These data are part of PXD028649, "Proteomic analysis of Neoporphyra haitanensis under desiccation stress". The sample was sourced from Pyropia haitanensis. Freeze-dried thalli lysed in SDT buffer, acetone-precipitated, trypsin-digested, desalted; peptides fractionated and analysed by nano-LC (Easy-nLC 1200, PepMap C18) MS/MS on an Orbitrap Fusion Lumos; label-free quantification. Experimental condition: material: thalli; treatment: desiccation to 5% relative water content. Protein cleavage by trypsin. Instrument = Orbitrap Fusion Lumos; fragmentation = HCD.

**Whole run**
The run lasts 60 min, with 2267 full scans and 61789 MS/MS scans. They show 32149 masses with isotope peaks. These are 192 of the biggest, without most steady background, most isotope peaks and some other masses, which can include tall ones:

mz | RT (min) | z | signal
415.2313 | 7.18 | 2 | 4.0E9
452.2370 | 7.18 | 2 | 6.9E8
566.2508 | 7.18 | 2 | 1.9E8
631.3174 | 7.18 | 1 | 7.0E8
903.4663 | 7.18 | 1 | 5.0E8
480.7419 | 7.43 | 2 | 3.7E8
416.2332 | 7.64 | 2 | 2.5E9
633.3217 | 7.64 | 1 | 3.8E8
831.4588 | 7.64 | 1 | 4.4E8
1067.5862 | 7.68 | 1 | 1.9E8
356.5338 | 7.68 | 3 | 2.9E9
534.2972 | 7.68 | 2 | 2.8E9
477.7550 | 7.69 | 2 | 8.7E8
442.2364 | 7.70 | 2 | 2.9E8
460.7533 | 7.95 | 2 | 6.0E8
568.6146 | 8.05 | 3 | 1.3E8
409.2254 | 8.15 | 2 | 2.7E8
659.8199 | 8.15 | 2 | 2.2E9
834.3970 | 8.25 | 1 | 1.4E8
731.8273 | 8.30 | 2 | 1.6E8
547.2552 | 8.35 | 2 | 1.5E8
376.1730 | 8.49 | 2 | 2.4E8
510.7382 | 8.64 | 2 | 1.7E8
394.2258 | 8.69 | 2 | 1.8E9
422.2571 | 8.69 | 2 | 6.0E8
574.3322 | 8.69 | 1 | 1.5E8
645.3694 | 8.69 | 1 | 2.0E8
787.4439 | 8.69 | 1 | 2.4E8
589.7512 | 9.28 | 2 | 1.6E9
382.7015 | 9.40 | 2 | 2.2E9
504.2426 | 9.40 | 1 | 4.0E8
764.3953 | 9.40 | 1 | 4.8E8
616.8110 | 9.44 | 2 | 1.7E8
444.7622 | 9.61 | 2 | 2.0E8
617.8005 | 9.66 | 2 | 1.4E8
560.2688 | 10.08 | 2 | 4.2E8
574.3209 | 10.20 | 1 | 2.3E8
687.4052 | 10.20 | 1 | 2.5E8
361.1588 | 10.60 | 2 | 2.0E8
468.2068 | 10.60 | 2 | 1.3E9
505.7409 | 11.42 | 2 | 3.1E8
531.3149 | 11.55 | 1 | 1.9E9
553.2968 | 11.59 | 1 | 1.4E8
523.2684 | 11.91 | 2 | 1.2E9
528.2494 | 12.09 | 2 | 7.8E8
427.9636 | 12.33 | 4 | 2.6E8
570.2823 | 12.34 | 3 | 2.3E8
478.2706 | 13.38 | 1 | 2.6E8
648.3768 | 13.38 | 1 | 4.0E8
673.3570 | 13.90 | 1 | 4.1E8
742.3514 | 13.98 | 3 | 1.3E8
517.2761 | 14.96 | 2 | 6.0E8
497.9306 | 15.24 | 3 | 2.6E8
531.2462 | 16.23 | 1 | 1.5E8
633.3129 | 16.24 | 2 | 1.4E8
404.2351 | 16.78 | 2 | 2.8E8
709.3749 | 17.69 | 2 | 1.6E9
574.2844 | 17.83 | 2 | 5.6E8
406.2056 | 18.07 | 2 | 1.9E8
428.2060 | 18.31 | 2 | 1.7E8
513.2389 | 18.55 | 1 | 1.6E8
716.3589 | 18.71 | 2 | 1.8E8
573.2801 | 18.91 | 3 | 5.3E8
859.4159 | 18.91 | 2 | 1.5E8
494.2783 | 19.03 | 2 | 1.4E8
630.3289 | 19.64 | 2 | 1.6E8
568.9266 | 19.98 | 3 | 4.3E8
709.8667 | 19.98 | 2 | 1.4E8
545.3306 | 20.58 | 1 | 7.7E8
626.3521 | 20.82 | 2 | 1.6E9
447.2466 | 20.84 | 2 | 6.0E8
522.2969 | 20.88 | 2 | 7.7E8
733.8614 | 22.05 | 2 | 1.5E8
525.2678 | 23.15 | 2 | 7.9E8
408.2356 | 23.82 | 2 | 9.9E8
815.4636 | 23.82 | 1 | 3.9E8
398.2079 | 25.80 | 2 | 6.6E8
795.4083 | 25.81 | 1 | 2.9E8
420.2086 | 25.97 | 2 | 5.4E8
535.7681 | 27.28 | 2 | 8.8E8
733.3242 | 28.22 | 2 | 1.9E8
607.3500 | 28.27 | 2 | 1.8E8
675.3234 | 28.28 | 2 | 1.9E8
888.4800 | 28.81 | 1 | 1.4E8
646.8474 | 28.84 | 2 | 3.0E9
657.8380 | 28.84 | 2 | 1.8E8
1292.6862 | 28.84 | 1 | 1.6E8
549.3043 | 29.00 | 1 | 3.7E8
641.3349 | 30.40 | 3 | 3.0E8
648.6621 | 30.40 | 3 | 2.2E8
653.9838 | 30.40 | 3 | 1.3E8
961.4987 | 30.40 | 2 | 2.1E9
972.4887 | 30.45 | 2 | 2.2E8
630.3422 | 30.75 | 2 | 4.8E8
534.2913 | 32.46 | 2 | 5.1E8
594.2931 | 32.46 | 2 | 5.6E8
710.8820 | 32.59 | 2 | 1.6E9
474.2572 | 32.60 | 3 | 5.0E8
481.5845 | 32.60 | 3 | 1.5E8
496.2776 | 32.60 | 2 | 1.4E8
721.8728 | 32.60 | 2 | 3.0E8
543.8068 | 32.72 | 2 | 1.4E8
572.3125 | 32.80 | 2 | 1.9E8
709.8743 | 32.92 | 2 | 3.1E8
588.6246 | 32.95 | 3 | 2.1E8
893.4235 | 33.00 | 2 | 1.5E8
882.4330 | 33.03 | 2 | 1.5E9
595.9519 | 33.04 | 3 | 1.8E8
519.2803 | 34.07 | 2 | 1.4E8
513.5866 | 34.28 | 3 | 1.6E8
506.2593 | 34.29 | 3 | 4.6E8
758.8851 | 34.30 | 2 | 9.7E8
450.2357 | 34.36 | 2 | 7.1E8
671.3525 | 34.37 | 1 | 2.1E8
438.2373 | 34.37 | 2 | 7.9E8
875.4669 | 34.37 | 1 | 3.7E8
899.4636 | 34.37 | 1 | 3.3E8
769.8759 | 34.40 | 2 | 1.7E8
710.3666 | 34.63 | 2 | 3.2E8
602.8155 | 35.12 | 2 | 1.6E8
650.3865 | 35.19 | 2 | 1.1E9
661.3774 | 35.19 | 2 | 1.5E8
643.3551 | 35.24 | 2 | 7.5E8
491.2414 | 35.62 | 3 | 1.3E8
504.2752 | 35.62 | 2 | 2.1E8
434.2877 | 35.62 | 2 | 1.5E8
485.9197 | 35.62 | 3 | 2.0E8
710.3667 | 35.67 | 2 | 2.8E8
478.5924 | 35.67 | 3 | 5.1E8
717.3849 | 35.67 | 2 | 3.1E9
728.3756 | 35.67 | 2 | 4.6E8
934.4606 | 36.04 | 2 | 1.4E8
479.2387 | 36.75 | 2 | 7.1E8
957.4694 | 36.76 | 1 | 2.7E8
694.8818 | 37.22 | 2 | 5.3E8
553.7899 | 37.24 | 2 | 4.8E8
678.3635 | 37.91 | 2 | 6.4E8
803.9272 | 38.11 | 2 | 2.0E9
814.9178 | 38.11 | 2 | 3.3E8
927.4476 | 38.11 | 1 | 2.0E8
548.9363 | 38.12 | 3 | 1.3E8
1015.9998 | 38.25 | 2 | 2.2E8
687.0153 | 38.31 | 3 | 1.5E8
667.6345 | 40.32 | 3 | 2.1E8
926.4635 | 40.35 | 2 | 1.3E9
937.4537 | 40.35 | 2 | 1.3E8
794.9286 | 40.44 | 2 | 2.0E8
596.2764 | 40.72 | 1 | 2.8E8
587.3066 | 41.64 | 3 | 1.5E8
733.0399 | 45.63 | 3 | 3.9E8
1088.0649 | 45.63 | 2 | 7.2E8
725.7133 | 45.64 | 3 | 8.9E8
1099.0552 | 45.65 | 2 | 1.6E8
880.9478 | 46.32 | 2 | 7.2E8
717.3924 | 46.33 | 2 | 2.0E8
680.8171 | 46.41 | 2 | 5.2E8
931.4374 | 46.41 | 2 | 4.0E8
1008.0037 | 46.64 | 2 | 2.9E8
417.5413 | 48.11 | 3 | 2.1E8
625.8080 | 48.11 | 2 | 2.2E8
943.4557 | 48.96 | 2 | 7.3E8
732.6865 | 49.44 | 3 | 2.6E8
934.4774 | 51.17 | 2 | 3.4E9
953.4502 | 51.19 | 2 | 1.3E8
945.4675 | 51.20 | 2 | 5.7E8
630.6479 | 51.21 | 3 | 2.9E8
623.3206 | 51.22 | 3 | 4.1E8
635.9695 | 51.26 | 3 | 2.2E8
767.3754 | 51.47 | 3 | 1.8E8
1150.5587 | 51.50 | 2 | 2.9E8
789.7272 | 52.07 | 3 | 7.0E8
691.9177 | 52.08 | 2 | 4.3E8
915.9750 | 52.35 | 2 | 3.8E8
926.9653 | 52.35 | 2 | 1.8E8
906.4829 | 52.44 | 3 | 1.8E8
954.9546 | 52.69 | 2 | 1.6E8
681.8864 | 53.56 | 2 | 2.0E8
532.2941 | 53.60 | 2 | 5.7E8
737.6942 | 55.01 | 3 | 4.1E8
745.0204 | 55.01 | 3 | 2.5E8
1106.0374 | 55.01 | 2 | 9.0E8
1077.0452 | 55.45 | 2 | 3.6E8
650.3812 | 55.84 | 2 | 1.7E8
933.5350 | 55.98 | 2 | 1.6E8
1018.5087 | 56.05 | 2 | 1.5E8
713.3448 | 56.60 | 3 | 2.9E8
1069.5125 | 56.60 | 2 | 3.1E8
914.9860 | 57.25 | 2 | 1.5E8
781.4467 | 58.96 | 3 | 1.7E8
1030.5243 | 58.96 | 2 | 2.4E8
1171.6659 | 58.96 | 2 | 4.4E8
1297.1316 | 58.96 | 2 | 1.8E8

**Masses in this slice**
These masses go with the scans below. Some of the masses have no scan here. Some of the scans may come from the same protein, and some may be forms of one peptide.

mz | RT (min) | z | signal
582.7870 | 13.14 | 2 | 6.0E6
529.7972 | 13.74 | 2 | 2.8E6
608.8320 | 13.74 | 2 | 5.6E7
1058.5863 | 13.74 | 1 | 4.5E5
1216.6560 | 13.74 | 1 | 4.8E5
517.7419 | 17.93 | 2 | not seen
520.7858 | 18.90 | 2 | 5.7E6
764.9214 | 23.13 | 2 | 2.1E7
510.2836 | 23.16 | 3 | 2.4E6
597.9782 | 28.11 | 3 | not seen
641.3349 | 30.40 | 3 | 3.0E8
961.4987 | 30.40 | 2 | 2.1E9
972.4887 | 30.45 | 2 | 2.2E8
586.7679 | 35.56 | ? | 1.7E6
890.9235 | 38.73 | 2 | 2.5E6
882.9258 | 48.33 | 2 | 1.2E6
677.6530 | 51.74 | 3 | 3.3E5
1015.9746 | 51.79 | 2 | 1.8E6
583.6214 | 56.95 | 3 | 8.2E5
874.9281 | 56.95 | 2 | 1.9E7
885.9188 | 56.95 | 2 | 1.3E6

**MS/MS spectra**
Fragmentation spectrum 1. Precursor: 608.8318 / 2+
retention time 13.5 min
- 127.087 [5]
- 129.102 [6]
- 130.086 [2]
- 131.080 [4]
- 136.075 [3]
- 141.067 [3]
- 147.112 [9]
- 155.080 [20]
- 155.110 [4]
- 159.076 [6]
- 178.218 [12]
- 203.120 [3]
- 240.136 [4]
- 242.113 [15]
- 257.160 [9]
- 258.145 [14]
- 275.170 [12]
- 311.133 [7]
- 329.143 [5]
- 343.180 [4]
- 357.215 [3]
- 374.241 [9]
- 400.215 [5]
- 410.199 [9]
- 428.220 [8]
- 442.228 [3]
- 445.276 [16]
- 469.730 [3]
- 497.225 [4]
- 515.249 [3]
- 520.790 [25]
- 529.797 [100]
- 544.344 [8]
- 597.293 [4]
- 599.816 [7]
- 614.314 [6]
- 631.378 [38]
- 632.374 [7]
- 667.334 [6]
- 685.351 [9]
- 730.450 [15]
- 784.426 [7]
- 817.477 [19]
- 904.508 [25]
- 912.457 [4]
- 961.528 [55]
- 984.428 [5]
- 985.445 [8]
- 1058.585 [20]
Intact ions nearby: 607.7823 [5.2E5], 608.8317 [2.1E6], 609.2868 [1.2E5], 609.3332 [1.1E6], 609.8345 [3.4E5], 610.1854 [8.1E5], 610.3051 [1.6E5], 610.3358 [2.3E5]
Peak annotations: 147.112 y1; 275.170 y2; 374.241 y3; 445.276 y4; 544.344 y5; 631.378 y6; 730.450 y7; 817.477 y8; 904.508 y9; 961.528 y10; 1058.585 y11; 529.797 y11(2+); 159.076 b2; 129.102 y1-H2O; 130.086 y1-NH3; 257.160 y2-H2O; 258.145 y2-NH3; 357.215 y3-NH3; 520.790 y11-H2O(2+); 141.067 b2-H2O; 131.080 a2; 599.816 prec-H2O(2+); 127.087 int. PG-CO; 155.080 int. PG; 242.113 int. PGS; 329.143 int. PGSS; 515.249 int. PGSSVS
Match: GTPGSSVSVAVQK (prob. 0.99)
Source protein: C-phycocyanin beta chain (cpcB, Q1XDB0, Pyropia yezoensis)

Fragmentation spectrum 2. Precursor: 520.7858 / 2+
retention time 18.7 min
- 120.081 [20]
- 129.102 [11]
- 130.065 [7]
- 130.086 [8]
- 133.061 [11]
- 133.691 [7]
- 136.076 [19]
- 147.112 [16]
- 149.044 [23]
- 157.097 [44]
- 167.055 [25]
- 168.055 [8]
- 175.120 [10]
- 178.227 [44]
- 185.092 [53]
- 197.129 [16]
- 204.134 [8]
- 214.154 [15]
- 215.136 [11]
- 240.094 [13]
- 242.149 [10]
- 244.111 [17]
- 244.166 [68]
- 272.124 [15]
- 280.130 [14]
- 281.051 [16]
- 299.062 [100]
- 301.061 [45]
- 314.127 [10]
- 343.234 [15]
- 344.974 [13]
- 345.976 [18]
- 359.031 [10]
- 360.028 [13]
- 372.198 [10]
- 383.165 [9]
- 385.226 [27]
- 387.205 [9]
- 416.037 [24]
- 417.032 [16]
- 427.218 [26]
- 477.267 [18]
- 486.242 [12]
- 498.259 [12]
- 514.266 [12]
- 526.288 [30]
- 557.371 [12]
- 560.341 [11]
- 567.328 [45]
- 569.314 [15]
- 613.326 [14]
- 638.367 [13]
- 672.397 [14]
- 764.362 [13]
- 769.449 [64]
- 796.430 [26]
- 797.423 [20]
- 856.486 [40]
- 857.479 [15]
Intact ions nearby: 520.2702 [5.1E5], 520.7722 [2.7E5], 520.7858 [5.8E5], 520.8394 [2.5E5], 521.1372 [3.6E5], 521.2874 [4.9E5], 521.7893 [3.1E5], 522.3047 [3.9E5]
Peak annotations: 147.112 y1; 244.166 y2; 343.234 y3; 557.371 y5; 672.397 y6; 769.449 y7; 385.226 y7(2+); 856.486 y8; 477.267 y9(2+); 185.092 b2; 272.124 b3; 129.102 y1-H2O; 130.086 y1-NH3; 157.097 a2; 427.218 int. PDTI; 526.288 int. PDTIV
Match: SPSPDTIVPK (prob. 0.99)
Source protein: Uncharacterized protein (I4F81_010684, A0ACC3CDZ8, Pyropia yezoensis)

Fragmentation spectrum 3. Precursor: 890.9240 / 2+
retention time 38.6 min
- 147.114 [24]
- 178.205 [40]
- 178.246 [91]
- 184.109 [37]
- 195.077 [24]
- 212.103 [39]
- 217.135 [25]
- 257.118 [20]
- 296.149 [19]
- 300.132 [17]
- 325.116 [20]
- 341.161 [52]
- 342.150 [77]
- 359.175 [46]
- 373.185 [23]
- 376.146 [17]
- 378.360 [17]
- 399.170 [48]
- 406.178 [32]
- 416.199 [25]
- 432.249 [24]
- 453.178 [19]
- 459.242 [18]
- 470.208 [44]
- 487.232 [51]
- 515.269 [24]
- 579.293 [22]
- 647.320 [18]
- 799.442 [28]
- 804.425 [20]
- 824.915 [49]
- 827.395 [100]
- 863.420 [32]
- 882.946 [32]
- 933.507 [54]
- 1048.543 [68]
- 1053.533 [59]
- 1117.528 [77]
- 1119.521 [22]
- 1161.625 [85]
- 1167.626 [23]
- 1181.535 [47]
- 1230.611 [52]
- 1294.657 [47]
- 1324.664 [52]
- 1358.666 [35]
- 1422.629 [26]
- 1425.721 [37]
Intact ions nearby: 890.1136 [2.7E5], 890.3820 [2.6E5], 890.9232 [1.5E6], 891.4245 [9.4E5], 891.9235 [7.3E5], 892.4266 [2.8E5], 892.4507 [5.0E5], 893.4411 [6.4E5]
Peak annotations: 147.114 y1; 432.249 y4; 579.293 y5; 863.420 y8; 1181.535 y11; 212.103 b2; 359.175 b3; 416.199 b4; 487.232 b5; 799.442 y8-CH4SO; 824.915 y16-H2O(2+); 195.077 b2-NH3; 341.161 b3-H2O; 342.150 b3-NH3; 399.170 b4-NH3; 470.208 b5-NH3; 184.109 a2
Match: NPFGALGNM(ox)GNIM(ox)DAVK (prob. 0.99)
Source protein: Uncharacterized protein (I4F81_001209, A0ACC3BL05, Pyropia yezoensis)

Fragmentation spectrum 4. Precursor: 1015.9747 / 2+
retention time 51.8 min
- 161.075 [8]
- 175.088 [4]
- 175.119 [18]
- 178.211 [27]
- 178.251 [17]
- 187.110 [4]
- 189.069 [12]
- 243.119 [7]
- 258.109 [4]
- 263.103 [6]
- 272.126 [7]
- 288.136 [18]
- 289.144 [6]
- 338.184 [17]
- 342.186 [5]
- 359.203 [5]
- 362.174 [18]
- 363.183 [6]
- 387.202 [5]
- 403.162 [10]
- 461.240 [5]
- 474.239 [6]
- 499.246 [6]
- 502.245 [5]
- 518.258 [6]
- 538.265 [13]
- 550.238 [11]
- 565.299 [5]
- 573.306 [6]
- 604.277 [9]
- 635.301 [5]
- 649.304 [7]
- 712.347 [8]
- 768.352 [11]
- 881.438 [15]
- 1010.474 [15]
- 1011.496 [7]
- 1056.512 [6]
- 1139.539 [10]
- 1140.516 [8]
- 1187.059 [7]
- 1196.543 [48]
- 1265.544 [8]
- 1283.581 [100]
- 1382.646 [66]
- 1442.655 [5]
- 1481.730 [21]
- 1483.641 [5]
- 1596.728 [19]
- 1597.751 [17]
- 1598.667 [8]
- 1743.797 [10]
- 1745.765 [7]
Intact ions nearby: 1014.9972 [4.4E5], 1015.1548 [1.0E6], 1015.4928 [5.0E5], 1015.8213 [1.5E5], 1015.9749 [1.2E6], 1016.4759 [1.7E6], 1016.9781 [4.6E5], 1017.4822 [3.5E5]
Peak annotations: 175.119 y1; 338.184 y2; 538.265 y4; 768.352 y6; 881.438 y7; 1010.474 y8; 1139.539 y9; 1196.543 y10; 1283.581 y11; 1382.646 y12; 1481.730 y13; 1596.728 y14; 1743.797 y15; 189.069 b2; 288.136 b3; 550.238 b5; 649.304 b6; 1265.544 y11-H2O; 161.075 a2; 187.110 int. VS; 263.103 int. FD; 362.174 int. VFD; 461.240 int. VFDV
Match: GMVFDVVSGEEITEAEYR (prob. 0.99)
Source protein: Uncharacterized protein (I4F81_010684, A0ACC3CDZ8, Pyropia yezoensis)

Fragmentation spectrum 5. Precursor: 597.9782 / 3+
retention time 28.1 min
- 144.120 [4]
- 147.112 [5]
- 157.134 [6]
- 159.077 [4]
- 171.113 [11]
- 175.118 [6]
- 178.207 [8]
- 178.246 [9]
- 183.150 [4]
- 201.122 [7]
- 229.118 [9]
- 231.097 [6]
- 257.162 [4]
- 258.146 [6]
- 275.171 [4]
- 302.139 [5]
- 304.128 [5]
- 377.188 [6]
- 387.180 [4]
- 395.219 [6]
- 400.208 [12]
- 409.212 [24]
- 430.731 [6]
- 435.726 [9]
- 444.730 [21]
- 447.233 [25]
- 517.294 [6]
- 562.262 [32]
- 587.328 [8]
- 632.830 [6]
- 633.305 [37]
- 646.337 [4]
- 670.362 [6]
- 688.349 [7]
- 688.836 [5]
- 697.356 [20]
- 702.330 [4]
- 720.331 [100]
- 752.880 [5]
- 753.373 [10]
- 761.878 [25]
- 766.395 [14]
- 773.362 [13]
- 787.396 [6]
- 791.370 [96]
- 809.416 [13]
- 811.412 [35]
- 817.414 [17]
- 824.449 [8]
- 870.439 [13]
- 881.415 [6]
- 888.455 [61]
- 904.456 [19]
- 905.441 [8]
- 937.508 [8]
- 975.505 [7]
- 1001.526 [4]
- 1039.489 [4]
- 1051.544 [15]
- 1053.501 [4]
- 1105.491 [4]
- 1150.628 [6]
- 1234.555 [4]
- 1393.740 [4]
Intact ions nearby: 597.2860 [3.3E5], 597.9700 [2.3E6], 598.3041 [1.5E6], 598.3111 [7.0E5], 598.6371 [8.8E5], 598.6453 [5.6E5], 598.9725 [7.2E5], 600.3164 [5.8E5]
Peak annotations: 147.112 y1; 275.171 y2; 517.294 y4; 646.337 y5; 809.416 y6; 937.508 y7; 1051.544 y8; 1150.628 y9; 632.830 y10(2+); 697.356 y11(2+); 761.878 y12(2+); 811.412 y13(2+); 171.113 b2; 257.162 y2-H2O; 258.146 y2-NH3; 688.349 y11-H2O(2+); 688.836 y11-NH3(2+); 752.880 y12-H2O(2+); 753.373 y12-NH3(2+)
Match: GIVEENVNKYEELQK (prob. 0.99)
Source protein: Uncharacterized protein (I4F81_010684, A0ACC3CDZ8, Pyropia yezoensis)
Likely interfering peptide: M(ox)KTPITEAIASADSQGR, 3+, precursor 597.97. Ions: 175.118 y1; 377.188 b3; 447.233 y4; 562.262 y5; 720.331 y7; 791.370 y8; 817.414 b7; 888.455 b8; 904.456 y9

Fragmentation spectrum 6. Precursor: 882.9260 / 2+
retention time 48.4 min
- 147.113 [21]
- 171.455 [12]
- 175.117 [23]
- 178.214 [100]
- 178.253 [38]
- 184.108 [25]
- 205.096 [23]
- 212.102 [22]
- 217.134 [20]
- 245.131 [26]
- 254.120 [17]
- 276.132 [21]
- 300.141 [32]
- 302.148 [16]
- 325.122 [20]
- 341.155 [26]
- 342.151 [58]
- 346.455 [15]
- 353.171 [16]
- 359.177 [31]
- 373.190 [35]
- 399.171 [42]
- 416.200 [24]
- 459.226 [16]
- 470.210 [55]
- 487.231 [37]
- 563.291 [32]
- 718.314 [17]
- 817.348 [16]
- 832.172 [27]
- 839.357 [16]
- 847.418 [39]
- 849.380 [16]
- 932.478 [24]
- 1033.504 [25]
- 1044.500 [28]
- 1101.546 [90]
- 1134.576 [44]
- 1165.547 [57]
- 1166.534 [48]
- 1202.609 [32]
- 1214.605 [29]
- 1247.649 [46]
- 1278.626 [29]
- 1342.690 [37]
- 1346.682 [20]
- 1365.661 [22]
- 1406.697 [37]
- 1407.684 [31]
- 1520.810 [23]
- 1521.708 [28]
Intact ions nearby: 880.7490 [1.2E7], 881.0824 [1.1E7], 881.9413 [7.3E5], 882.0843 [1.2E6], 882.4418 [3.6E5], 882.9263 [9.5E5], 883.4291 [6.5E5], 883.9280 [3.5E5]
Relative to scan 3, the neutral mass is about 16.00 Da lighter. The peaks in common include that scan's b2, b3, b4, b5 and y1. Moved by the same mass: scan 3's y5 to 563.291, y8 to 847.418, y11 to 1165.547.
Peak annotations: 147.113 y1; 563.291 y5; 847.418 y8; 1165.547 y11; 1278.626 y12; 1406.697 y14; 212.102 b2; 359.177 b3; 416.200 b4; 487.231 b5; 1101.546 y11-CH4SO; 1342.690 y14-CH4SO; 341.155 b3-H2O; 342.151 b3-NH3; 399.171 b4-NH3; 470.210 b5-NH3; 184.108 a2; 373.190 int. PFGA
Match: NPFGALGNM(ox)GNIMDAVK (prob. 0.95)
Source protein: Uncharacterized protein (I4F81_001209, A0ACC3BL05, Pyropia yezoensis)

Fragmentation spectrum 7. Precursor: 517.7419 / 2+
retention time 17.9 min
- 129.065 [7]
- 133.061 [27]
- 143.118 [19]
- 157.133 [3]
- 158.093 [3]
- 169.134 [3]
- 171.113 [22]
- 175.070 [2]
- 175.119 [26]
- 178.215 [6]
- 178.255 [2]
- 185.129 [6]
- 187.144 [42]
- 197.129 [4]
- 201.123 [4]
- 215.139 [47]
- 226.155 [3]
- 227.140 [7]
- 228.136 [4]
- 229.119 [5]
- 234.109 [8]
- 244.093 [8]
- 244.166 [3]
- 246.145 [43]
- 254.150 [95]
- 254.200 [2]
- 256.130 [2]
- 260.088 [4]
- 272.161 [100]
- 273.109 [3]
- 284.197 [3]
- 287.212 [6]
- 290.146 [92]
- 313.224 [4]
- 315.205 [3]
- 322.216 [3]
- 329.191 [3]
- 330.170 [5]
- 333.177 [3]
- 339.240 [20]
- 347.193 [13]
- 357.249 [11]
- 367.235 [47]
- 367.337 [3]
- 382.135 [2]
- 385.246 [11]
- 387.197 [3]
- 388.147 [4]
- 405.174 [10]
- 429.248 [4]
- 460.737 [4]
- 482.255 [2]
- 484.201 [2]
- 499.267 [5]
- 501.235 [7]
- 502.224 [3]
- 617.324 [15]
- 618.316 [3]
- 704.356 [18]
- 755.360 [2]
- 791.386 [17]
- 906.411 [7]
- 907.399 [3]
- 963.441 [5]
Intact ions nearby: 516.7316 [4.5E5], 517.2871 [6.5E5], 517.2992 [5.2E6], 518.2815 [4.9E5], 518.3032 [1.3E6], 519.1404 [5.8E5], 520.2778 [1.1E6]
Peak annotations: 175.119 y1; 290.146 y2; 405.174 y3; 617.324 y5; 704.356 y6; 791.386 y7; 906.411 y8; 963.441 y9; 129.065 b2; 244.093 b3; 158.093 y1-NH3; 388.147 y3-NH3; 501.235 y4-NH3; 387.197 y7-H2O(2+); 260.088 int. GDS
Match: AGDSSVLDDR (prob. 0.99)
Source protein: C-phycocyanin beta chain (cpcB, Q1XDB0, Pyropia yezoensis)

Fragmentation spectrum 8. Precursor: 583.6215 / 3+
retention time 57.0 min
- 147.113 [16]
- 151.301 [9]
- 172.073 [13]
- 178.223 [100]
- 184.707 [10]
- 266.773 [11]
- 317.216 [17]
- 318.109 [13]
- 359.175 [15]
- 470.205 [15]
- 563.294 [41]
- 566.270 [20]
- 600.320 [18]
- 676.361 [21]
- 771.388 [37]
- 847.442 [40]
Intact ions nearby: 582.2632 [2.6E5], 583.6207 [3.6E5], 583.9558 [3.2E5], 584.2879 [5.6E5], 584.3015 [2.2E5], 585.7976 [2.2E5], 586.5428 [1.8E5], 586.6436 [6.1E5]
Against scan 6, the neutral mass is about 15.99 Da lighter. Shared peaks include scan 6's b3, y1 and y5.
Peak annotations: 147.113 y1; 317.216 y3; 563.294 y5; 676.361 y6; 847.442 y8; 359.175 b3; 600.320 b6; 771.388 b8; 566.270 y11-H2O(2+); 470.205 b5-NH3; 172.073 int. GN
Match: NPFGALGNMGNIMDAVK (prob. 0.99)
Source protein: Uncharacterized protein (I4F81_001209, A0ACC3BL05, Pyropia yezoensis)

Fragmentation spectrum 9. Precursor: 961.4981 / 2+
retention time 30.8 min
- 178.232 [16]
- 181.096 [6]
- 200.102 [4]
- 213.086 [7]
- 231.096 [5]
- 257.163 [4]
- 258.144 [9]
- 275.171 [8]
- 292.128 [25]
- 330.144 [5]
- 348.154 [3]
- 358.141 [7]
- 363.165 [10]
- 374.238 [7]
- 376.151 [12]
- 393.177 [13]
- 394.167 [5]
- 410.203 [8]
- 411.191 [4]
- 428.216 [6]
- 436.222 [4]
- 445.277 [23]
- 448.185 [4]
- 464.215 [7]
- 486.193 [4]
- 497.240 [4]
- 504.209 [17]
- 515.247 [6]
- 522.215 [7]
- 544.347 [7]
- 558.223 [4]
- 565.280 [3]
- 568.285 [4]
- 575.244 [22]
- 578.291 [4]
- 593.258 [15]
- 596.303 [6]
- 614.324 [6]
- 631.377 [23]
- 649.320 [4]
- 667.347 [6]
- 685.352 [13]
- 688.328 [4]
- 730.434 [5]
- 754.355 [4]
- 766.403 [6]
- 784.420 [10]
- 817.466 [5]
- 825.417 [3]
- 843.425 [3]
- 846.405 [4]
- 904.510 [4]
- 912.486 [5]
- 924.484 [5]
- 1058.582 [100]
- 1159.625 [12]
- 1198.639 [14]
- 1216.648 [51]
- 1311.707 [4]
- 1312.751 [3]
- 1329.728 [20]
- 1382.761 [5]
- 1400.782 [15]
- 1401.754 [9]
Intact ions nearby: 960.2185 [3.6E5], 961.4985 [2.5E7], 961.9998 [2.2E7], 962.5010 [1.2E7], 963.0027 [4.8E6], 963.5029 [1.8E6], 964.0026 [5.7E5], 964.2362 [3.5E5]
Compared with scan 1, this peptide measures about 705.33 Da heavier. The peaks in common include that scan's y3, y4, y5, y6, y7, y8, y9 and y11.
Peak annotations: 275.171 y2; 374.238 y3; 445.277 y4; 544.347 y5; 631.377 y6; 730.434 y7; 817.466 y8; 904.510 y9; 1058.582 y11; 1159.625 y12; 1216.648 y13; 1329.728 y14; 1400.782 y15; 231.096 b2; 394.167 b3; 522.215 b4; 593.258 b5; 258.144 y2-NH3; 1198.639 y13-H2O; 1311.707 y14-H2O; 1382.761 y15-H2O; 213.086 b2-H2O; 376.151 b3-H2O; 504.209 b4-H2O; 575.244 b5-H2O; 688.328 b6-H2O; 846.405 b8-H2O; 200.102 int. QA; 292.128 int. YQ; 363.165 int. YQA; 393.177 int. TYQ; 428.216 int. PGSSV; 464.215 int. TYQA; 515.247 int. PGSSVS
Match: ETYQALGTPGSSVSVAVQK (prob. 0.99)
Source protein: C-phycocyanin beta chain (cpcB, Q1XDB0, Pyropia yezoensis)

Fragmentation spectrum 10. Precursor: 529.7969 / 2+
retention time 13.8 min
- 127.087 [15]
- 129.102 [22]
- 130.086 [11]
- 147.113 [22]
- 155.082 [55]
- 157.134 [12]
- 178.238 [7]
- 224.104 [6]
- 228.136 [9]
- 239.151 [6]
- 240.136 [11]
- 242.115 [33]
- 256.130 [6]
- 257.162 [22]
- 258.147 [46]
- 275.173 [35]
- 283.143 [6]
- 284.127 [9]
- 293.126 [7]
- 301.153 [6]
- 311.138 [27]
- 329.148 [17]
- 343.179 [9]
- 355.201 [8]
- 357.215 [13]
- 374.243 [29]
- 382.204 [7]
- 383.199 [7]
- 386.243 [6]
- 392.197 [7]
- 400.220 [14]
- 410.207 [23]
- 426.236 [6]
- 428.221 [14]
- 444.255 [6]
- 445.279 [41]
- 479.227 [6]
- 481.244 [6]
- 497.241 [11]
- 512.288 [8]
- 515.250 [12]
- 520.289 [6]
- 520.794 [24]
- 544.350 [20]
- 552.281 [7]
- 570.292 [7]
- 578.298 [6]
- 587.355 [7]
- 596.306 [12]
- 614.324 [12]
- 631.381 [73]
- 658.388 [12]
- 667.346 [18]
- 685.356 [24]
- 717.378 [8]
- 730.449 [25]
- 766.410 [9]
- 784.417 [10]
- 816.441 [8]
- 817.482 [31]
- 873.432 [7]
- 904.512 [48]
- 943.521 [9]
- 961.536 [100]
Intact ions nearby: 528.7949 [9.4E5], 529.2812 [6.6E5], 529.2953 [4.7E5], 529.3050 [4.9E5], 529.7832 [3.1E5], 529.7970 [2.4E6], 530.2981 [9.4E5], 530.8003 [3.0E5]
Compared with scan 1, this peptide measures about 158.07 Da lighter. The two peak together, so the shorter may have broken off the longer in the ion source. Recurring here: scan 1's y3, y4, y5, y6, y7, y8, y9 and y10.
Peak annotations: 147.113 y1; 275.173 y2; 374.243 y3; 445.279 y4; 544.350 y5; 631.381 y6; 730.449 y7; 817.482 y8; 904.512 y9; 961.536 y10; 155.082 b2; 242.115 b3; 329.148 b4; 428.221 b5; 515.250 b6; 614.324 b7; 685.356 b8; 784.417 b9; 129.102 y1-H2O; 130.086 y1-NH3; 257.162 y2-H2O; 258.147 y2-NH3; 357.215 y3-NH3; 943.521 y10-H2O; 224.104 b3-H2O; 311.138 b4-H2O; 410.207 b5-H2O; 497.241 b6-H2O; 596.306 b7-H2O; 667.346 b8-H2O; 766.410 b9-H2O; 127.087 a2; 301.153 a4; 400.220 a5; 520.794 prec-H2O(2+); 228.136 int. VQ
Match: PGSSVSVAVQK (prob. 0.99)
Source protein: C-phycocyanin beta chain (cpcB, Q1XDB0, Pyropia yezoensis)

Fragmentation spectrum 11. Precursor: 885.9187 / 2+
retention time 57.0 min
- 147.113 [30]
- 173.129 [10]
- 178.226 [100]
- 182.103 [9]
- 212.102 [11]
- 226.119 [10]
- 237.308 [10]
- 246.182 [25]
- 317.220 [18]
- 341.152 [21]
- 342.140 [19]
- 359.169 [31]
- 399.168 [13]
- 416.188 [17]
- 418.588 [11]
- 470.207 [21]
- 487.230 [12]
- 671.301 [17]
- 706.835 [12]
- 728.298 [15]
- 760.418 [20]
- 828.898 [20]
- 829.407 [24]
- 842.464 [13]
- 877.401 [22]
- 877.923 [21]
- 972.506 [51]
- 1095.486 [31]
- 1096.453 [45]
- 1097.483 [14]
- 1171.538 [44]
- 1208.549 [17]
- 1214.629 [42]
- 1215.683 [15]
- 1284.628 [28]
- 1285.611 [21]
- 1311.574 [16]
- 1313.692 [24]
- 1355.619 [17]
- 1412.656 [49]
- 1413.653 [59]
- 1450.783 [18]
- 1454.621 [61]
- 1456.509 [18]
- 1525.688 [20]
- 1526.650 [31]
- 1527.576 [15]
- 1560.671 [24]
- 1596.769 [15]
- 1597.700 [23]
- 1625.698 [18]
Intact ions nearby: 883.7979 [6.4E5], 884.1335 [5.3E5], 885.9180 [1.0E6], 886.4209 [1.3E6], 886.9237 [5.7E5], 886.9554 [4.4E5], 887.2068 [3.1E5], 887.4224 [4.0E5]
Peak annotations: none
Match: no confident match

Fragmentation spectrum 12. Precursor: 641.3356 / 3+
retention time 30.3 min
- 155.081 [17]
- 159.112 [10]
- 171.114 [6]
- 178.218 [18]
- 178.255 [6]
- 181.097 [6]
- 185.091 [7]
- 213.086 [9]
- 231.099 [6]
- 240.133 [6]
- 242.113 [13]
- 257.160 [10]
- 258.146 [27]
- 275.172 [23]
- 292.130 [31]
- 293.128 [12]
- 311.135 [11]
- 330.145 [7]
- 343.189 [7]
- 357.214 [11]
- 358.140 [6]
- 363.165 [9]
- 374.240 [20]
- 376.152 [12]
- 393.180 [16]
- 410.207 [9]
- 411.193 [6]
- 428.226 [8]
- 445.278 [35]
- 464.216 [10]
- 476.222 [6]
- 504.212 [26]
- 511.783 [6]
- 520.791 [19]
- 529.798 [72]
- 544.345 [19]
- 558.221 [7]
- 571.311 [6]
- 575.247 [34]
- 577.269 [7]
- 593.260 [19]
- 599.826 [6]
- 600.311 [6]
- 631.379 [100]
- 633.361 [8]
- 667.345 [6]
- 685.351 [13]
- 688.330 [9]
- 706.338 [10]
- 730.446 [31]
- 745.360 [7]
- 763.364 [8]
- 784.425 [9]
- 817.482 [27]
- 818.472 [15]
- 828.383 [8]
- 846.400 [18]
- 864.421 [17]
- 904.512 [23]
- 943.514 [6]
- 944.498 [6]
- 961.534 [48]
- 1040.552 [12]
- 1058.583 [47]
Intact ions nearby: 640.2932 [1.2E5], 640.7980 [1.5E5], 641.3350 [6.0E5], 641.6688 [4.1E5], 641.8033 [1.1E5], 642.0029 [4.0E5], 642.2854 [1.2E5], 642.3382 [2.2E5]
Same neutral mass as scan 9, in a different charge state and at about the same time. Recurring here: that scan's y3, y4, y5, y6, y7, y8, y9 and y11.
Peak annotations: 275.172 y2; 374.240 y3; 445.278 y4; 544.345 y5; 631.379 y6; 730.446 y7; 817.482 y8; 904.512 y9; 961.534 y10; 1058.583 y11; 529.798 y11(2+); 231.099 b2; 593.260 b5; 706.338 b6; 763.364 b7; 864.421 b8; 257.160 y2-H2O; 258.146 y2-NH3; 357.214 y3-NH3; 943.514 y10-H2O; 944.498 y10-NH3; 520.791 y11-H2O(2+); 571.311 y12-H2O(2+); 599.826 y13-H2O(2+); 600.311 y13-NH3(2+); 213.086 b2-H2O; 376.152 b3-H2O; 504.212 b4-H2O; 575.247 b5-H2O; 688.330 b6-H2O; 745.360 b7-H2O; 846.400 b8-H2O; 155.081 int. PG; 171.114 int. LG; 242.113 int. PGS; 292.130 int. YQ; 363.165 int. YQA; 393.180 int. TYQ; 464.216 int. TYQA
Match: ETYQALGTPGSSVSVAVQK (prob. 0.99)
Source protein: C-phycocyanin beta chain (cpcB, Q1XDB0, Pyropia yezoensis)

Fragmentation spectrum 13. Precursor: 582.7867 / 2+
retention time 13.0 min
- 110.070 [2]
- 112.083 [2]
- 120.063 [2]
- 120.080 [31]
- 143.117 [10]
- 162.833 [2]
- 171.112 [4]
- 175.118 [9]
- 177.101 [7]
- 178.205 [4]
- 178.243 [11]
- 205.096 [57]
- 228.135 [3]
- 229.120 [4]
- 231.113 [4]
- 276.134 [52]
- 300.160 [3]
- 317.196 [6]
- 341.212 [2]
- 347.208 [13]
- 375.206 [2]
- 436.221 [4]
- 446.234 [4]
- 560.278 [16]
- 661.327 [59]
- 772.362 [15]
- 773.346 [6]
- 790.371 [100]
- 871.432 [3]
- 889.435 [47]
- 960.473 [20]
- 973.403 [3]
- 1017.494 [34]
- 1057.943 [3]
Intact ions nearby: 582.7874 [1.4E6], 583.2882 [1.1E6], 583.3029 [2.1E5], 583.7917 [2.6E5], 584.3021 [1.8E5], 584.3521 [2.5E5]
Peak annotations: 175.118 y1; 317.196 y3; 446.234 y4; 560.278 y5; 661.327 y6; 790.371 y7; 889.435 y8; 960.473 y9; 1017.494 y10; 205.096 b2; 276.134 b3; 375.206 b4; 772.362 y7-H2O; 773.346 y7-NH3; 871.432 y8-H2O; 436.221 y8-H2O(2+); 177.101 a2; 347.208 a4; 143.117 int. AV-CO; 171.112 int. AV; 228.135 int. GAV; 229.120 int. VE; 120.080 immonium F
Match: FGAVETNEAAR (prob. 0.99)
Source protein: Uncharacterized protein (I4F81_010684, A0ACC3CDZ8, Pyropia yezoensis)

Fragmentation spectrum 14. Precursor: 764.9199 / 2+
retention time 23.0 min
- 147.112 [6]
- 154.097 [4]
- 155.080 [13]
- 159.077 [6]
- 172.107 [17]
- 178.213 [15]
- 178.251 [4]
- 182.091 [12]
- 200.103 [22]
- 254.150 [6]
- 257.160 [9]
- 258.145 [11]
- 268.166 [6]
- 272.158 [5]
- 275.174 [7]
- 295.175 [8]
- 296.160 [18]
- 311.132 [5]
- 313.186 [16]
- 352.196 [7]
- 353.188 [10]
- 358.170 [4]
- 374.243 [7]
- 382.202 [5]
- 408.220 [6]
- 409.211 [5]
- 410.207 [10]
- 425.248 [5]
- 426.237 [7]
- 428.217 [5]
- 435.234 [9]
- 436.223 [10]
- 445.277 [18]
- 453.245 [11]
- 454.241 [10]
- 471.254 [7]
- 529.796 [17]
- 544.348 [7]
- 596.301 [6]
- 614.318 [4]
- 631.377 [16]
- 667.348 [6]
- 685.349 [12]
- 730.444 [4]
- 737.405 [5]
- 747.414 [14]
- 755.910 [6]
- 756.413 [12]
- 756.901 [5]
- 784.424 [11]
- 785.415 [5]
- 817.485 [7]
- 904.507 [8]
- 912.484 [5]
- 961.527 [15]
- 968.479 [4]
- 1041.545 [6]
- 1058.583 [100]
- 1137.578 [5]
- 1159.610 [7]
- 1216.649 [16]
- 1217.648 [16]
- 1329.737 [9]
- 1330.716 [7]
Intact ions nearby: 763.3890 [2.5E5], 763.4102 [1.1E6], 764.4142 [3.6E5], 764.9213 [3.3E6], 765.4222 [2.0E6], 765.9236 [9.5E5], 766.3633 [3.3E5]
Compared with scan 1, this peptide measures about 312.18 Da heavier. Shared peaks include scan 1's y5, y6, y7, y8, y9, y10, y11 and y11(2+). Shifted by that mass: that scan's b2 to 471.254 (b5 here).
Peak annotations: 147.112 y1; 275.174 y2; 374.243 y3; 445.277 y4; 544.348 y5; 631.377 y6; 730.444 y7; 817.485 y8; 904.507 y9; 961.527 y10; 1058.583 y11; 529.796 y11(2+); 1216.649 y13; 1329.737 y14; 200.103 b2; 313.186 b3; 471.254 b5; 257.160 y2-H2O; 258.145 y2-NH3; 1041.545 y11-NH3; 182.091 b2-H2O; 295.175 b3-H2O; 296.160 b3-NH3; 352.196 b4-H2O; 453.245 b5-H2O; 968.479 b11-NH3; 1137.578 b13-H2O; 172.107 a2; 755.910 prec-H2O(2+); 756.413 prec-NH3(2+); 155.080 int. PG; 159.077 int. GT; 254.150 int. LGT-H2O; 272.158 int. LGT; 1217.648 y13 isotope
Match: QALGTPGSSVSVAVQK (prob. 0.99)
Source protein: C-phycocyanin beta chain (cpcB, Q1XDB0, Pyropia yezoensis)

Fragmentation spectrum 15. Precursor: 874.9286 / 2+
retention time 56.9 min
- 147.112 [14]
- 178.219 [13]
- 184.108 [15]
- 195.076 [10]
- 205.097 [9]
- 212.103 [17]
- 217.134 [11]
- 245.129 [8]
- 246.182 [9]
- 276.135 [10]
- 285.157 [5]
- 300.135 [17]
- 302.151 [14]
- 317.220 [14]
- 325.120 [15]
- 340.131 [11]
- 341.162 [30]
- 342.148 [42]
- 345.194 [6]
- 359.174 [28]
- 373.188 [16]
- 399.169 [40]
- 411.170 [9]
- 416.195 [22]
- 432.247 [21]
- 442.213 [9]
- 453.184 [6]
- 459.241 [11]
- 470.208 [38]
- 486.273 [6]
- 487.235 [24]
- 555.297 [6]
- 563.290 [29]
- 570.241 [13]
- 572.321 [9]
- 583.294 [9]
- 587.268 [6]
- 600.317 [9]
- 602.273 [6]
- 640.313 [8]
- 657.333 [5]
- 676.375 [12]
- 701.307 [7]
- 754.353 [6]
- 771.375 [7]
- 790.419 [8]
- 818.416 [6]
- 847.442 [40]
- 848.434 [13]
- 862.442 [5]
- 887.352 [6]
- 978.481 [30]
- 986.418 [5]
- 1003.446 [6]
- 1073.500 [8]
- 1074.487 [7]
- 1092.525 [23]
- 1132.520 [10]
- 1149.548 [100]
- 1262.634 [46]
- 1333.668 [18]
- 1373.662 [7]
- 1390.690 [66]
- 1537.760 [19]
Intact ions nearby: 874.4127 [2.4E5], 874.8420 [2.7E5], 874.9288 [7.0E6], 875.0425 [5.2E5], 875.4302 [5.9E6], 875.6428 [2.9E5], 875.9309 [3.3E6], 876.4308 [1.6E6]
Same neutral mass as scan 8, at another charge and at about the same time. The peaks in common include that scan's b3, b6, b8, y1, y3, y5, y6 and y8.
Peak annotations: 147.112 y1; 246.182 y2; 317.220 y3; 432.247 y4; 563.290 y5; 676.375 y6; 790.419 y7; 847.442 y8; 978.481 y9; 1092.525 y10; 1149.548 y11; 1262.634 y12; 1333.668 y13; 1390.690 y14; 1537.760 y15; 212.103 b2; 359.174 b3; 416.195 b4; 487.235 b5; 600.317 b6; 657.333 b7; 771.375 b8; 1073.500 b11; 1132.520 y11-NH3; 1373.662 y14-NH3; 195.076 b2-NH3; 341.162 b3-H2O; 342.148 b3-NH3; 399.169 b4-NH3; 470.208 b5-NH3; 583.294 b6-NH3; 640.313 b7-NH3; 754.353 b8-NH3; 184.108 a2; 459.241 a5; 572.321 a6; 205.097 int. FG; 217.134 int. PF-CO; 245.129 int. PF; 276.135 int. FGA; 285.157 int. LGN; 302.151 int. PFG; 373.188 int. PFGA; 486.273 int. PFGAL
Match: NPFGALGNMGNIMDAVK (prob. 0.99)
Source protein: Uncharacterized protein (I4F81_001209, A0ACC3BL05, Pyropia yezoensis)

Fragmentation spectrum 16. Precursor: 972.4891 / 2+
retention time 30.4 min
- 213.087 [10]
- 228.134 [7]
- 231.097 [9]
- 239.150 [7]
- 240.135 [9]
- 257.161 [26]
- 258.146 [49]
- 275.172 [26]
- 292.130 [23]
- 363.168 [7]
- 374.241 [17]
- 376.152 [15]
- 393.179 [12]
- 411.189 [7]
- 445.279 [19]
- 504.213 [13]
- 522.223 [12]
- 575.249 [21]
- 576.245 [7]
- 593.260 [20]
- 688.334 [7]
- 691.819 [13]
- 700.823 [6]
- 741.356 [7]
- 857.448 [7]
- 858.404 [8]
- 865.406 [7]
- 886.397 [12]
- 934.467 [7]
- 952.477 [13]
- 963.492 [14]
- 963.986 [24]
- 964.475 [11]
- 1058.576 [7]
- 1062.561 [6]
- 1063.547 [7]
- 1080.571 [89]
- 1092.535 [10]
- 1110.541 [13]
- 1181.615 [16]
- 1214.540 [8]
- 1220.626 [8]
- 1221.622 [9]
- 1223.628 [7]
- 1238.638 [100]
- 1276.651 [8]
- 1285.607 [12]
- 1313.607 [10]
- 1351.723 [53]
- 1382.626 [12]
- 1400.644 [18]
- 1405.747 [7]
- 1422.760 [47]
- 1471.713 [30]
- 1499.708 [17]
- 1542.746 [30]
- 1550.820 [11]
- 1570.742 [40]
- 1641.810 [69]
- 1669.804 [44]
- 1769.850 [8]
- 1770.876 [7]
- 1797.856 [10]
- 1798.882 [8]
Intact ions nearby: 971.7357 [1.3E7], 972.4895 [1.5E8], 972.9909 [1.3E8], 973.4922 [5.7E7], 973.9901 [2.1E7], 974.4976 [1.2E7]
Peak annotations: none
Match: not identified

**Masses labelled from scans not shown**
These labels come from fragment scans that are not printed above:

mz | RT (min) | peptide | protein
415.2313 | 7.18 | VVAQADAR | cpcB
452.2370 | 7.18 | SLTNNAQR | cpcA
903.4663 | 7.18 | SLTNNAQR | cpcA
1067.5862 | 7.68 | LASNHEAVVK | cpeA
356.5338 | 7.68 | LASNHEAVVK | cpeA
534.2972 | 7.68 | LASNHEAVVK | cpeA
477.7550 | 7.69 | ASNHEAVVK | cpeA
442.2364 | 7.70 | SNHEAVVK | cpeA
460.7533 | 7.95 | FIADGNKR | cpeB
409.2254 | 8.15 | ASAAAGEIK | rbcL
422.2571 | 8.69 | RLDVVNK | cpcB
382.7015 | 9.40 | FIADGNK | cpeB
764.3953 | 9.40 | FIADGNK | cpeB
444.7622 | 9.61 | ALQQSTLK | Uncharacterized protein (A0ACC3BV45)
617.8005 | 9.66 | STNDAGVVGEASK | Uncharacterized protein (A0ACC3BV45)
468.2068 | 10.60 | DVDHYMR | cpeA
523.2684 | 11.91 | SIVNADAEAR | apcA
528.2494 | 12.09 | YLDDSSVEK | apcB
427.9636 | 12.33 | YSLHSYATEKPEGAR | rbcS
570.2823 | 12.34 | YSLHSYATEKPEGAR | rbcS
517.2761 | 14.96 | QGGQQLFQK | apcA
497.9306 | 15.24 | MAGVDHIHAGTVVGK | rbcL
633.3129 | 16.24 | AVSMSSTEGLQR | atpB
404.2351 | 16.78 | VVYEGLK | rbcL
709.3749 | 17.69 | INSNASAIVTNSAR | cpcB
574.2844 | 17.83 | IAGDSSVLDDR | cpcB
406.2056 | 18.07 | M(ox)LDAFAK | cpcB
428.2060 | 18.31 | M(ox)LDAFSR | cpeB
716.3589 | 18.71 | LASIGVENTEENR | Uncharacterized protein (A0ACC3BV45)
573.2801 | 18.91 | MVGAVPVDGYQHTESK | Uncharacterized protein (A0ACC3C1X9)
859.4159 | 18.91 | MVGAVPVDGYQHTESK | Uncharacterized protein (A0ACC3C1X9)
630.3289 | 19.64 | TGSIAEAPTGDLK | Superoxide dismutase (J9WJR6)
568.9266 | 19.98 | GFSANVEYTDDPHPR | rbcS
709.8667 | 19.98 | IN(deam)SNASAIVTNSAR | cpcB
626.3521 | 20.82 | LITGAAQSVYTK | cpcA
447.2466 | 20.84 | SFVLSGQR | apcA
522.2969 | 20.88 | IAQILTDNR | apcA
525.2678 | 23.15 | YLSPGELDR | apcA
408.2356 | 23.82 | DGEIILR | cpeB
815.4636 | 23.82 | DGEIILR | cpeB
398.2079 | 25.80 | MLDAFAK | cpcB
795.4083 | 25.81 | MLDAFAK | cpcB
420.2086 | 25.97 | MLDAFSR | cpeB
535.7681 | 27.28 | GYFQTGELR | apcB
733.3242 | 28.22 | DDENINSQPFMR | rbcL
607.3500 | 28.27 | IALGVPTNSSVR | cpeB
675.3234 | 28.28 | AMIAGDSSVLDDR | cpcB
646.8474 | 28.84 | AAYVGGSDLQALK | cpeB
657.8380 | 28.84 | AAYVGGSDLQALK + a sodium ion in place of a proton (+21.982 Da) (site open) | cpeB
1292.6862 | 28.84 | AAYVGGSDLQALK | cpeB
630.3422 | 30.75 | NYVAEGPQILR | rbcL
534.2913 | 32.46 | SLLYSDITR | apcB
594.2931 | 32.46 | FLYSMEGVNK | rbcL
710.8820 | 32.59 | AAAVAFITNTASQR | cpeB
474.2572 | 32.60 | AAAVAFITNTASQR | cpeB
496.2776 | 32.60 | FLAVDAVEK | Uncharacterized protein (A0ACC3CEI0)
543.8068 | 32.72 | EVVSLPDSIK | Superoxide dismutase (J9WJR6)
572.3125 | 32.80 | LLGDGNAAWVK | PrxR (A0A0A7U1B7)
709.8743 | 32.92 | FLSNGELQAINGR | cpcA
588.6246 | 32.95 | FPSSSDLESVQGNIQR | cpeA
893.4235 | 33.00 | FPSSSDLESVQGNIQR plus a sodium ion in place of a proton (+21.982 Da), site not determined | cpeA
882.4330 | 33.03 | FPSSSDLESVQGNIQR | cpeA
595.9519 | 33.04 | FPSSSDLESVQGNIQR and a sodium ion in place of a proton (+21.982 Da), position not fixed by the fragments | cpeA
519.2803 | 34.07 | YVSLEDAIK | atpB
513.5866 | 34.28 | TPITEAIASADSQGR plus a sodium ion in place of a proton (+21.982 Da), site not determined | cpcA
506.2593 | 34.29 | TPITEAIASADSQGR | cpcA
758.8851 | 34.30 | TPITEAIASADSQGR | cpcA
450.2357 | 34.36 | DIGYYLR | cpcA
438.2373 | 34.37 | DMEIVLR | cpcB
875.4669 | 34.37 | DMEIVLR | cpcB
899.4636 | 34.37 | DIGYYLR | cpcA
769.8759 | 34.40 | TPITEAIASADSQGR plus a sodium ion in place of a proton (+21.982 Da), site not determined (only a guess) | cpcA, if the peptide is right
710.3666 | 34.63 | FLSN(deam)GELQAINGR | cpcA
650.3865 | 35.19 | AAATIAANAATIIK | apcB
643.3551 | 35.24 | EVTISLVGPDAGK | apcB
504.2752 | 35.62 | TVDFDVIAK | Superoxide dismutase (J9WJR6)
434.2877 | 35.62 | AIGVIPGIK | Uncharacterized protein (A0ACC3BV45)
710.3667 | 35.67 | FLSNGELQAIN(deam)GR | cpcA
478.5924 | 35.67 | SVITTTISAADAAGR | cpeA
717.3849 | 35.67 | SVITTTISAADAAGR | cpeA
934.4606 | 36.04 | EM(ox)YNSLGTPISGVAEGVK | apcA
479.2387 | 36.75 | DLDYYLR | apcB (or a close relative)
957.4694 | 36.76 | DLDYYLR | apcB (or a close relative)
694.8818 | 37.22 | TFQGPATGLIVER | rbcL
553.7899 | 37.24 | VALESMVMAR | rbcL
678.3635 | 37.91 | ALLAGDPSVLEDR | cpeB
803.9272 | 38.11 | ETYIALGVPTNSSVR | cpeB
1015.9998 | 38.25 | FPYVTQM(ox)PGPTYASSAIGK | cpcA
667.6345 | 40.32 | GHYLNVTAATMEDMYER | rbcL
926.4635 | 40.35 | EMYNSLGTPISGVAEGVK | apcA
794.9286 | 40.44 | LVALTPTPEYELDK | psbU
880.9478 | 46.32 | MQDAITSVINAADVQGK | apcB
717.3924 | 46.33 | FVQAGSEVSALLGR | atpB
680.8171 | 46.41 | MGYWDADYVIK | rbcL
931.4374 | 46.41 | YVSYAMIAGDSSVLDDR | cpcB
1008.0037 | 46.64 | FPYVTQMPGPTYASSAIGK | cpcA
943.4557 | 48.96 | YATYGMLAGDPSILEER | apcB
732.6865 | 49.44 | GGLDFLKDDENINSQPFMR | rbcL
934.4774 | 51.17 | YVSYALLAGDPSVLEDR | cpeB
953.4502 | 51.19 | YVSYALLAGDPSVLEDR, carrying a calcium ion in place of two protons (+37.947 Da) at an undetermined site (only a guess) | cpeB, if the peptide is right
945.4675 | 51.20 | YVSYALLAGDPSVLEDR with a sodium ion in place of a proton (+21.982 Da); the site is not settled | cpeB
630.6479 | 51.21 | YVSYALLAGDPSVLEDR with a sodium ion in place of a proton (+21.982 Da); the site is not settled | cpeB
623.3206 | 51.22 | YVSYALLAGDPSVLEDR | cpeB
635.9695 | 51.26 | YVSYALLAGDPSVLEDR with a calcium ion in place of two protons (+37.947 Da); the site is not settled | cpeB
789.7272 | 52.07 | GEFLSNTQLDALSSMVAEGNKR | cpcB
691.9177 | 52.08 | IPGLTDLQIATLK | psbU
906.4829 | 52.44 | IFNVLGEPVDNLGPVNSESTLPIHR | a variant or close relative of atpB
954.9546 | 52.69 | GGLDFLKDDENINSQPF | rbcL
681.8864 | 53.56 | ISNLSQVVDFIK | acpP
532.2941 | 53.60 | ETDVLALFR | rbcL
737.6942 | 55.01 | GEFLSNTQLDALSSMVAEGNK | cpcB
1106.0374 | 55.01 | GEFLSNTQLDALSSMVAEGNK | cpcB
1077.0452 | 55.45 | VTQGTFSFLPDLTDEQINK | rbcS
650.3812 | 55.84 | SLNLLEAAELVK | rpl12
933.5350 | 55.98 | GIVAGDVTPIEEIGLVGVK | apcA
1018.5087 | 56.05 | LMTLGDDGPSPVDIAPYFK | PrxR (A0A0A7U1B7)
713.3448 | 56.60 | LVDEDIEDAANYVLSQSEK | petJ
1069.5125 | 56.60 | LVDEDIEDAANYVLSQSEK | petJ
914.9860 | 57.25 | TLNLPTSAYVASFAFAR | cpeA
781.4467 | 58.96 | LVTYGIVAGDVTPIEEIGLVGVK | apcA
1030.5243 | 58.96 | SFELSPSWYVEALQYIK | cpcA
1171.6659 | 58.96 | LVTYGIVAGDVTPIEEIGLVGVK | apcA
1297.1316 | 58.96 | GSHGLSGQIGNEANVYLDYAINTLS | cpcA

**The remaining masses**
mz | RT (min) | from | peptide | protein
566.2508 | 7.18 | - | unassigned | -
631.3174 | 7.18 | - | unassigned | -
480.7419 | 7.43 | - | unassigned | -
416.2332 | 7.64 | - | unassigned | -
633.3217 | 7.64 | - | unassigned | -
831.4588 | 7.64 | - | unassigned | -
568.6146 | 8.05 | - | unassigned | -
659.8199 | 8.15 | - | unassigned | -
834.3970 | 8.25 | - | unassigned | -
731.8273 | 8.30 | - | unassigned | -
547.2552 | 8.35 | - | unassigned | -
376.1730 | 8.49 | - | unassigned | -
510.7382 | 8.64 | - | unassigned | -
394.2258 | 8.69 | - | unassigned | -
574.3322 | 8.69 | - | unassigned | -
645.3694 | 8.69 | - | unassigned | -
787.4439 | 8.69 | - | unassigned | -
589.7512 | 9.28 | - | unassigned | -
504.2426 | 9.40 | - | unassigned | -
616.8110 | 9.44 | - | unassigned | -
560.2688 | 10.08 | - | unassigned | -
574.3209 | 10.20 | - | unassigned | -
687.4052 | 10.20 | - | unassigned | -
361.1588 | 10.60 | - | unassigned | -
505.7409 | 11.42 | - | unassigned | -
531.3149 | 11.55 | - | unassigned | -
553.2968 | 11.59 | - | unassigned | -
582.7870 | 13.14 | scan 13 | FGAVETNEAAR | Uncharacterized protein (A0ACC3CDZ8)
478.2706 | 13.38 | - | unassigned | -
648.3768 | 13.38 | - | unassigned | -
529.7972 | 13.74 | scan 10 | PGSSVSVAVQK | cpcB
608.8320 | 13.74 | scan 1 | GTPGSSVSVAVQK | cpcB
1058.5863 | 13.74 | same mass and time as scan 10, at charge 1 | PGSSVSVAVQK | cpcB
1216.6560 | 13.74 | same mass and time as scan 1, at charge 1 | GTPGSSVSVAVQK | cpcB
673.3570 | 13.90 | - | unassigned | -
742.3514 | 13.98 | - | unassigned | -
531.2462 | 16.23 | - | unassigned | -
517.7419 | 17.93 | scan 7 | AGDSSVLDDR | cpcB
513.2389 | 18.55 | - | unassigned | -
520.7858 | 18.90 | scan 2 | SPSPDTIVPK | Uncharacterized protein (A0ACC3CDZ8)
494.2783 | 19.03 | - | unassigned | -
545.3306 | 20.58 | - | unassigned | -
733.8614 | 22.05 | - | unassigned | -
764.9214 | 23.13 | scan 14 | QALGTPGSSVSVAVQK | cpcB
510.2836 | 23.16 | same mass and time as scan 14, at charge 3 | QALGTPGSSVSVAVQK | cpcB
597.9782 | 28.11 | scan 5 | GIVEENVNKYEELQK | Uncharacterized protein (A0ACC3CDZ8)
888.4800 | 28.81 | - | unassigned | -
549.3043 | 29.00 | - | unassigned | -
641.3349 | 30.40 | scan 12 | ETYQALGTPGSSVSVAVQK | cpcB
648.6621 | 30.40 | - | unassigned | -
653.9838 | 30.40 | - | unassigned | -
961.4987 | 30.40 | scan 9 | ETYQALGTPGSSVSVAVQK | cpcB
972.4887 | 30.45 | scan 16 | unassigned | -
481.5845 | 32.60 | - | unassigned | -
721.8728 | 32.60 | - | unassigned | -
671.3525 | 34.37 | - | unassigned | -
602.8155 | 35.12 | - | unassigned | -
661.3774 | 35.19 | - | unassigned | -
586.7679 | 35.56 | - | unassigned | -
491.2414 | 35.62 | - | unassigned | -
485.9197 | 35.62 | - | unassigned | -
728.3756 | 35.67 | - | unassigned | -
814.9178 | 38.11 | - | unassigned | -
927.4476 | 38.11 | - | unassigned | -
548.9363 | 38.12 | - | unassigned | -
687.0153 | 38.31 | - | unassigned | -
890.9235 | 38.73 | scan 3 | NPFGALGNM(ox)GNIM(ox)DAVK | Uncharacterized protein (A0ACC3BL05)
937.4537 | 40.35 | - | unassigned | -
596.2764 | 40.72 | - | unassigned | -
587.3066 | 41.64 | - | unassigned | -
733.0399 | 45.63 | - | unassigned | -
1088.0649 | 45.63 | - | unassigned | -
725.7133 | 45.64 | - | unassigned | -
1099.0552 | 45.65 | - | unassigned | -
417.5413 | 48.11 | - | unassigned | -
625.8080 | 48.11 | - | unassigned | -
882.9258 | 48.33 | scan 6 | NPFGALGNM(ox)GNIMDAVK | Uncharacterized protein (A0ACC3BL05)
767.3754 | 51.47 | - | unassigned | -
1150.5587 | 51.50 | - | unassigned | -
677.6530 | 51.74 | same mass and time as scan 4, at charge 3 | GMVFDVVSGEEITEAEYR | Uncharacterized protein (A0ACC3CDZ8)
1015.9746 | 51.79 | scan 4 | GMVFDVVSGEEITEAEYR | Uncharacterized protein (A0ACC3CDZ8)
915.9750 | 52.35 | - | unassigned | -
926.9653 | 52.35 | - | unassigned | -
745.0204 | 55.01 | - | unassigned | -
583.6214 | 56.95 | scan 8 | NPFGALGNMGNIMDAVK | Uncharacterized protein (A0ACC3BL05)
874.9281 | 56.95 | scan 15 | NPFGALGNMGNIMDAVK | Uncharacterized protein (A0ACC3BL05)
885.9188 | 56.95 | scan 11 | unassigned | -

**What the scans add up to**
- Scans 1, 7, 9, 10, 12 and 14: 5 peptides of C-phycocyanin beta chain (cpcB, Q1XDB0, Pyropia yezoensis). These scans cover residues 99-108 and 115-133 of its 172 residues.
- Scans 2, 4, 5 and 13: 4 peptides of Uncharacterized protein (I4F81_010684, A0ACC3CDZ8, Pyropia yezoensis). These scans cover residues 231-240, 391-401, 409-426 and 433-447 of its 549 residues.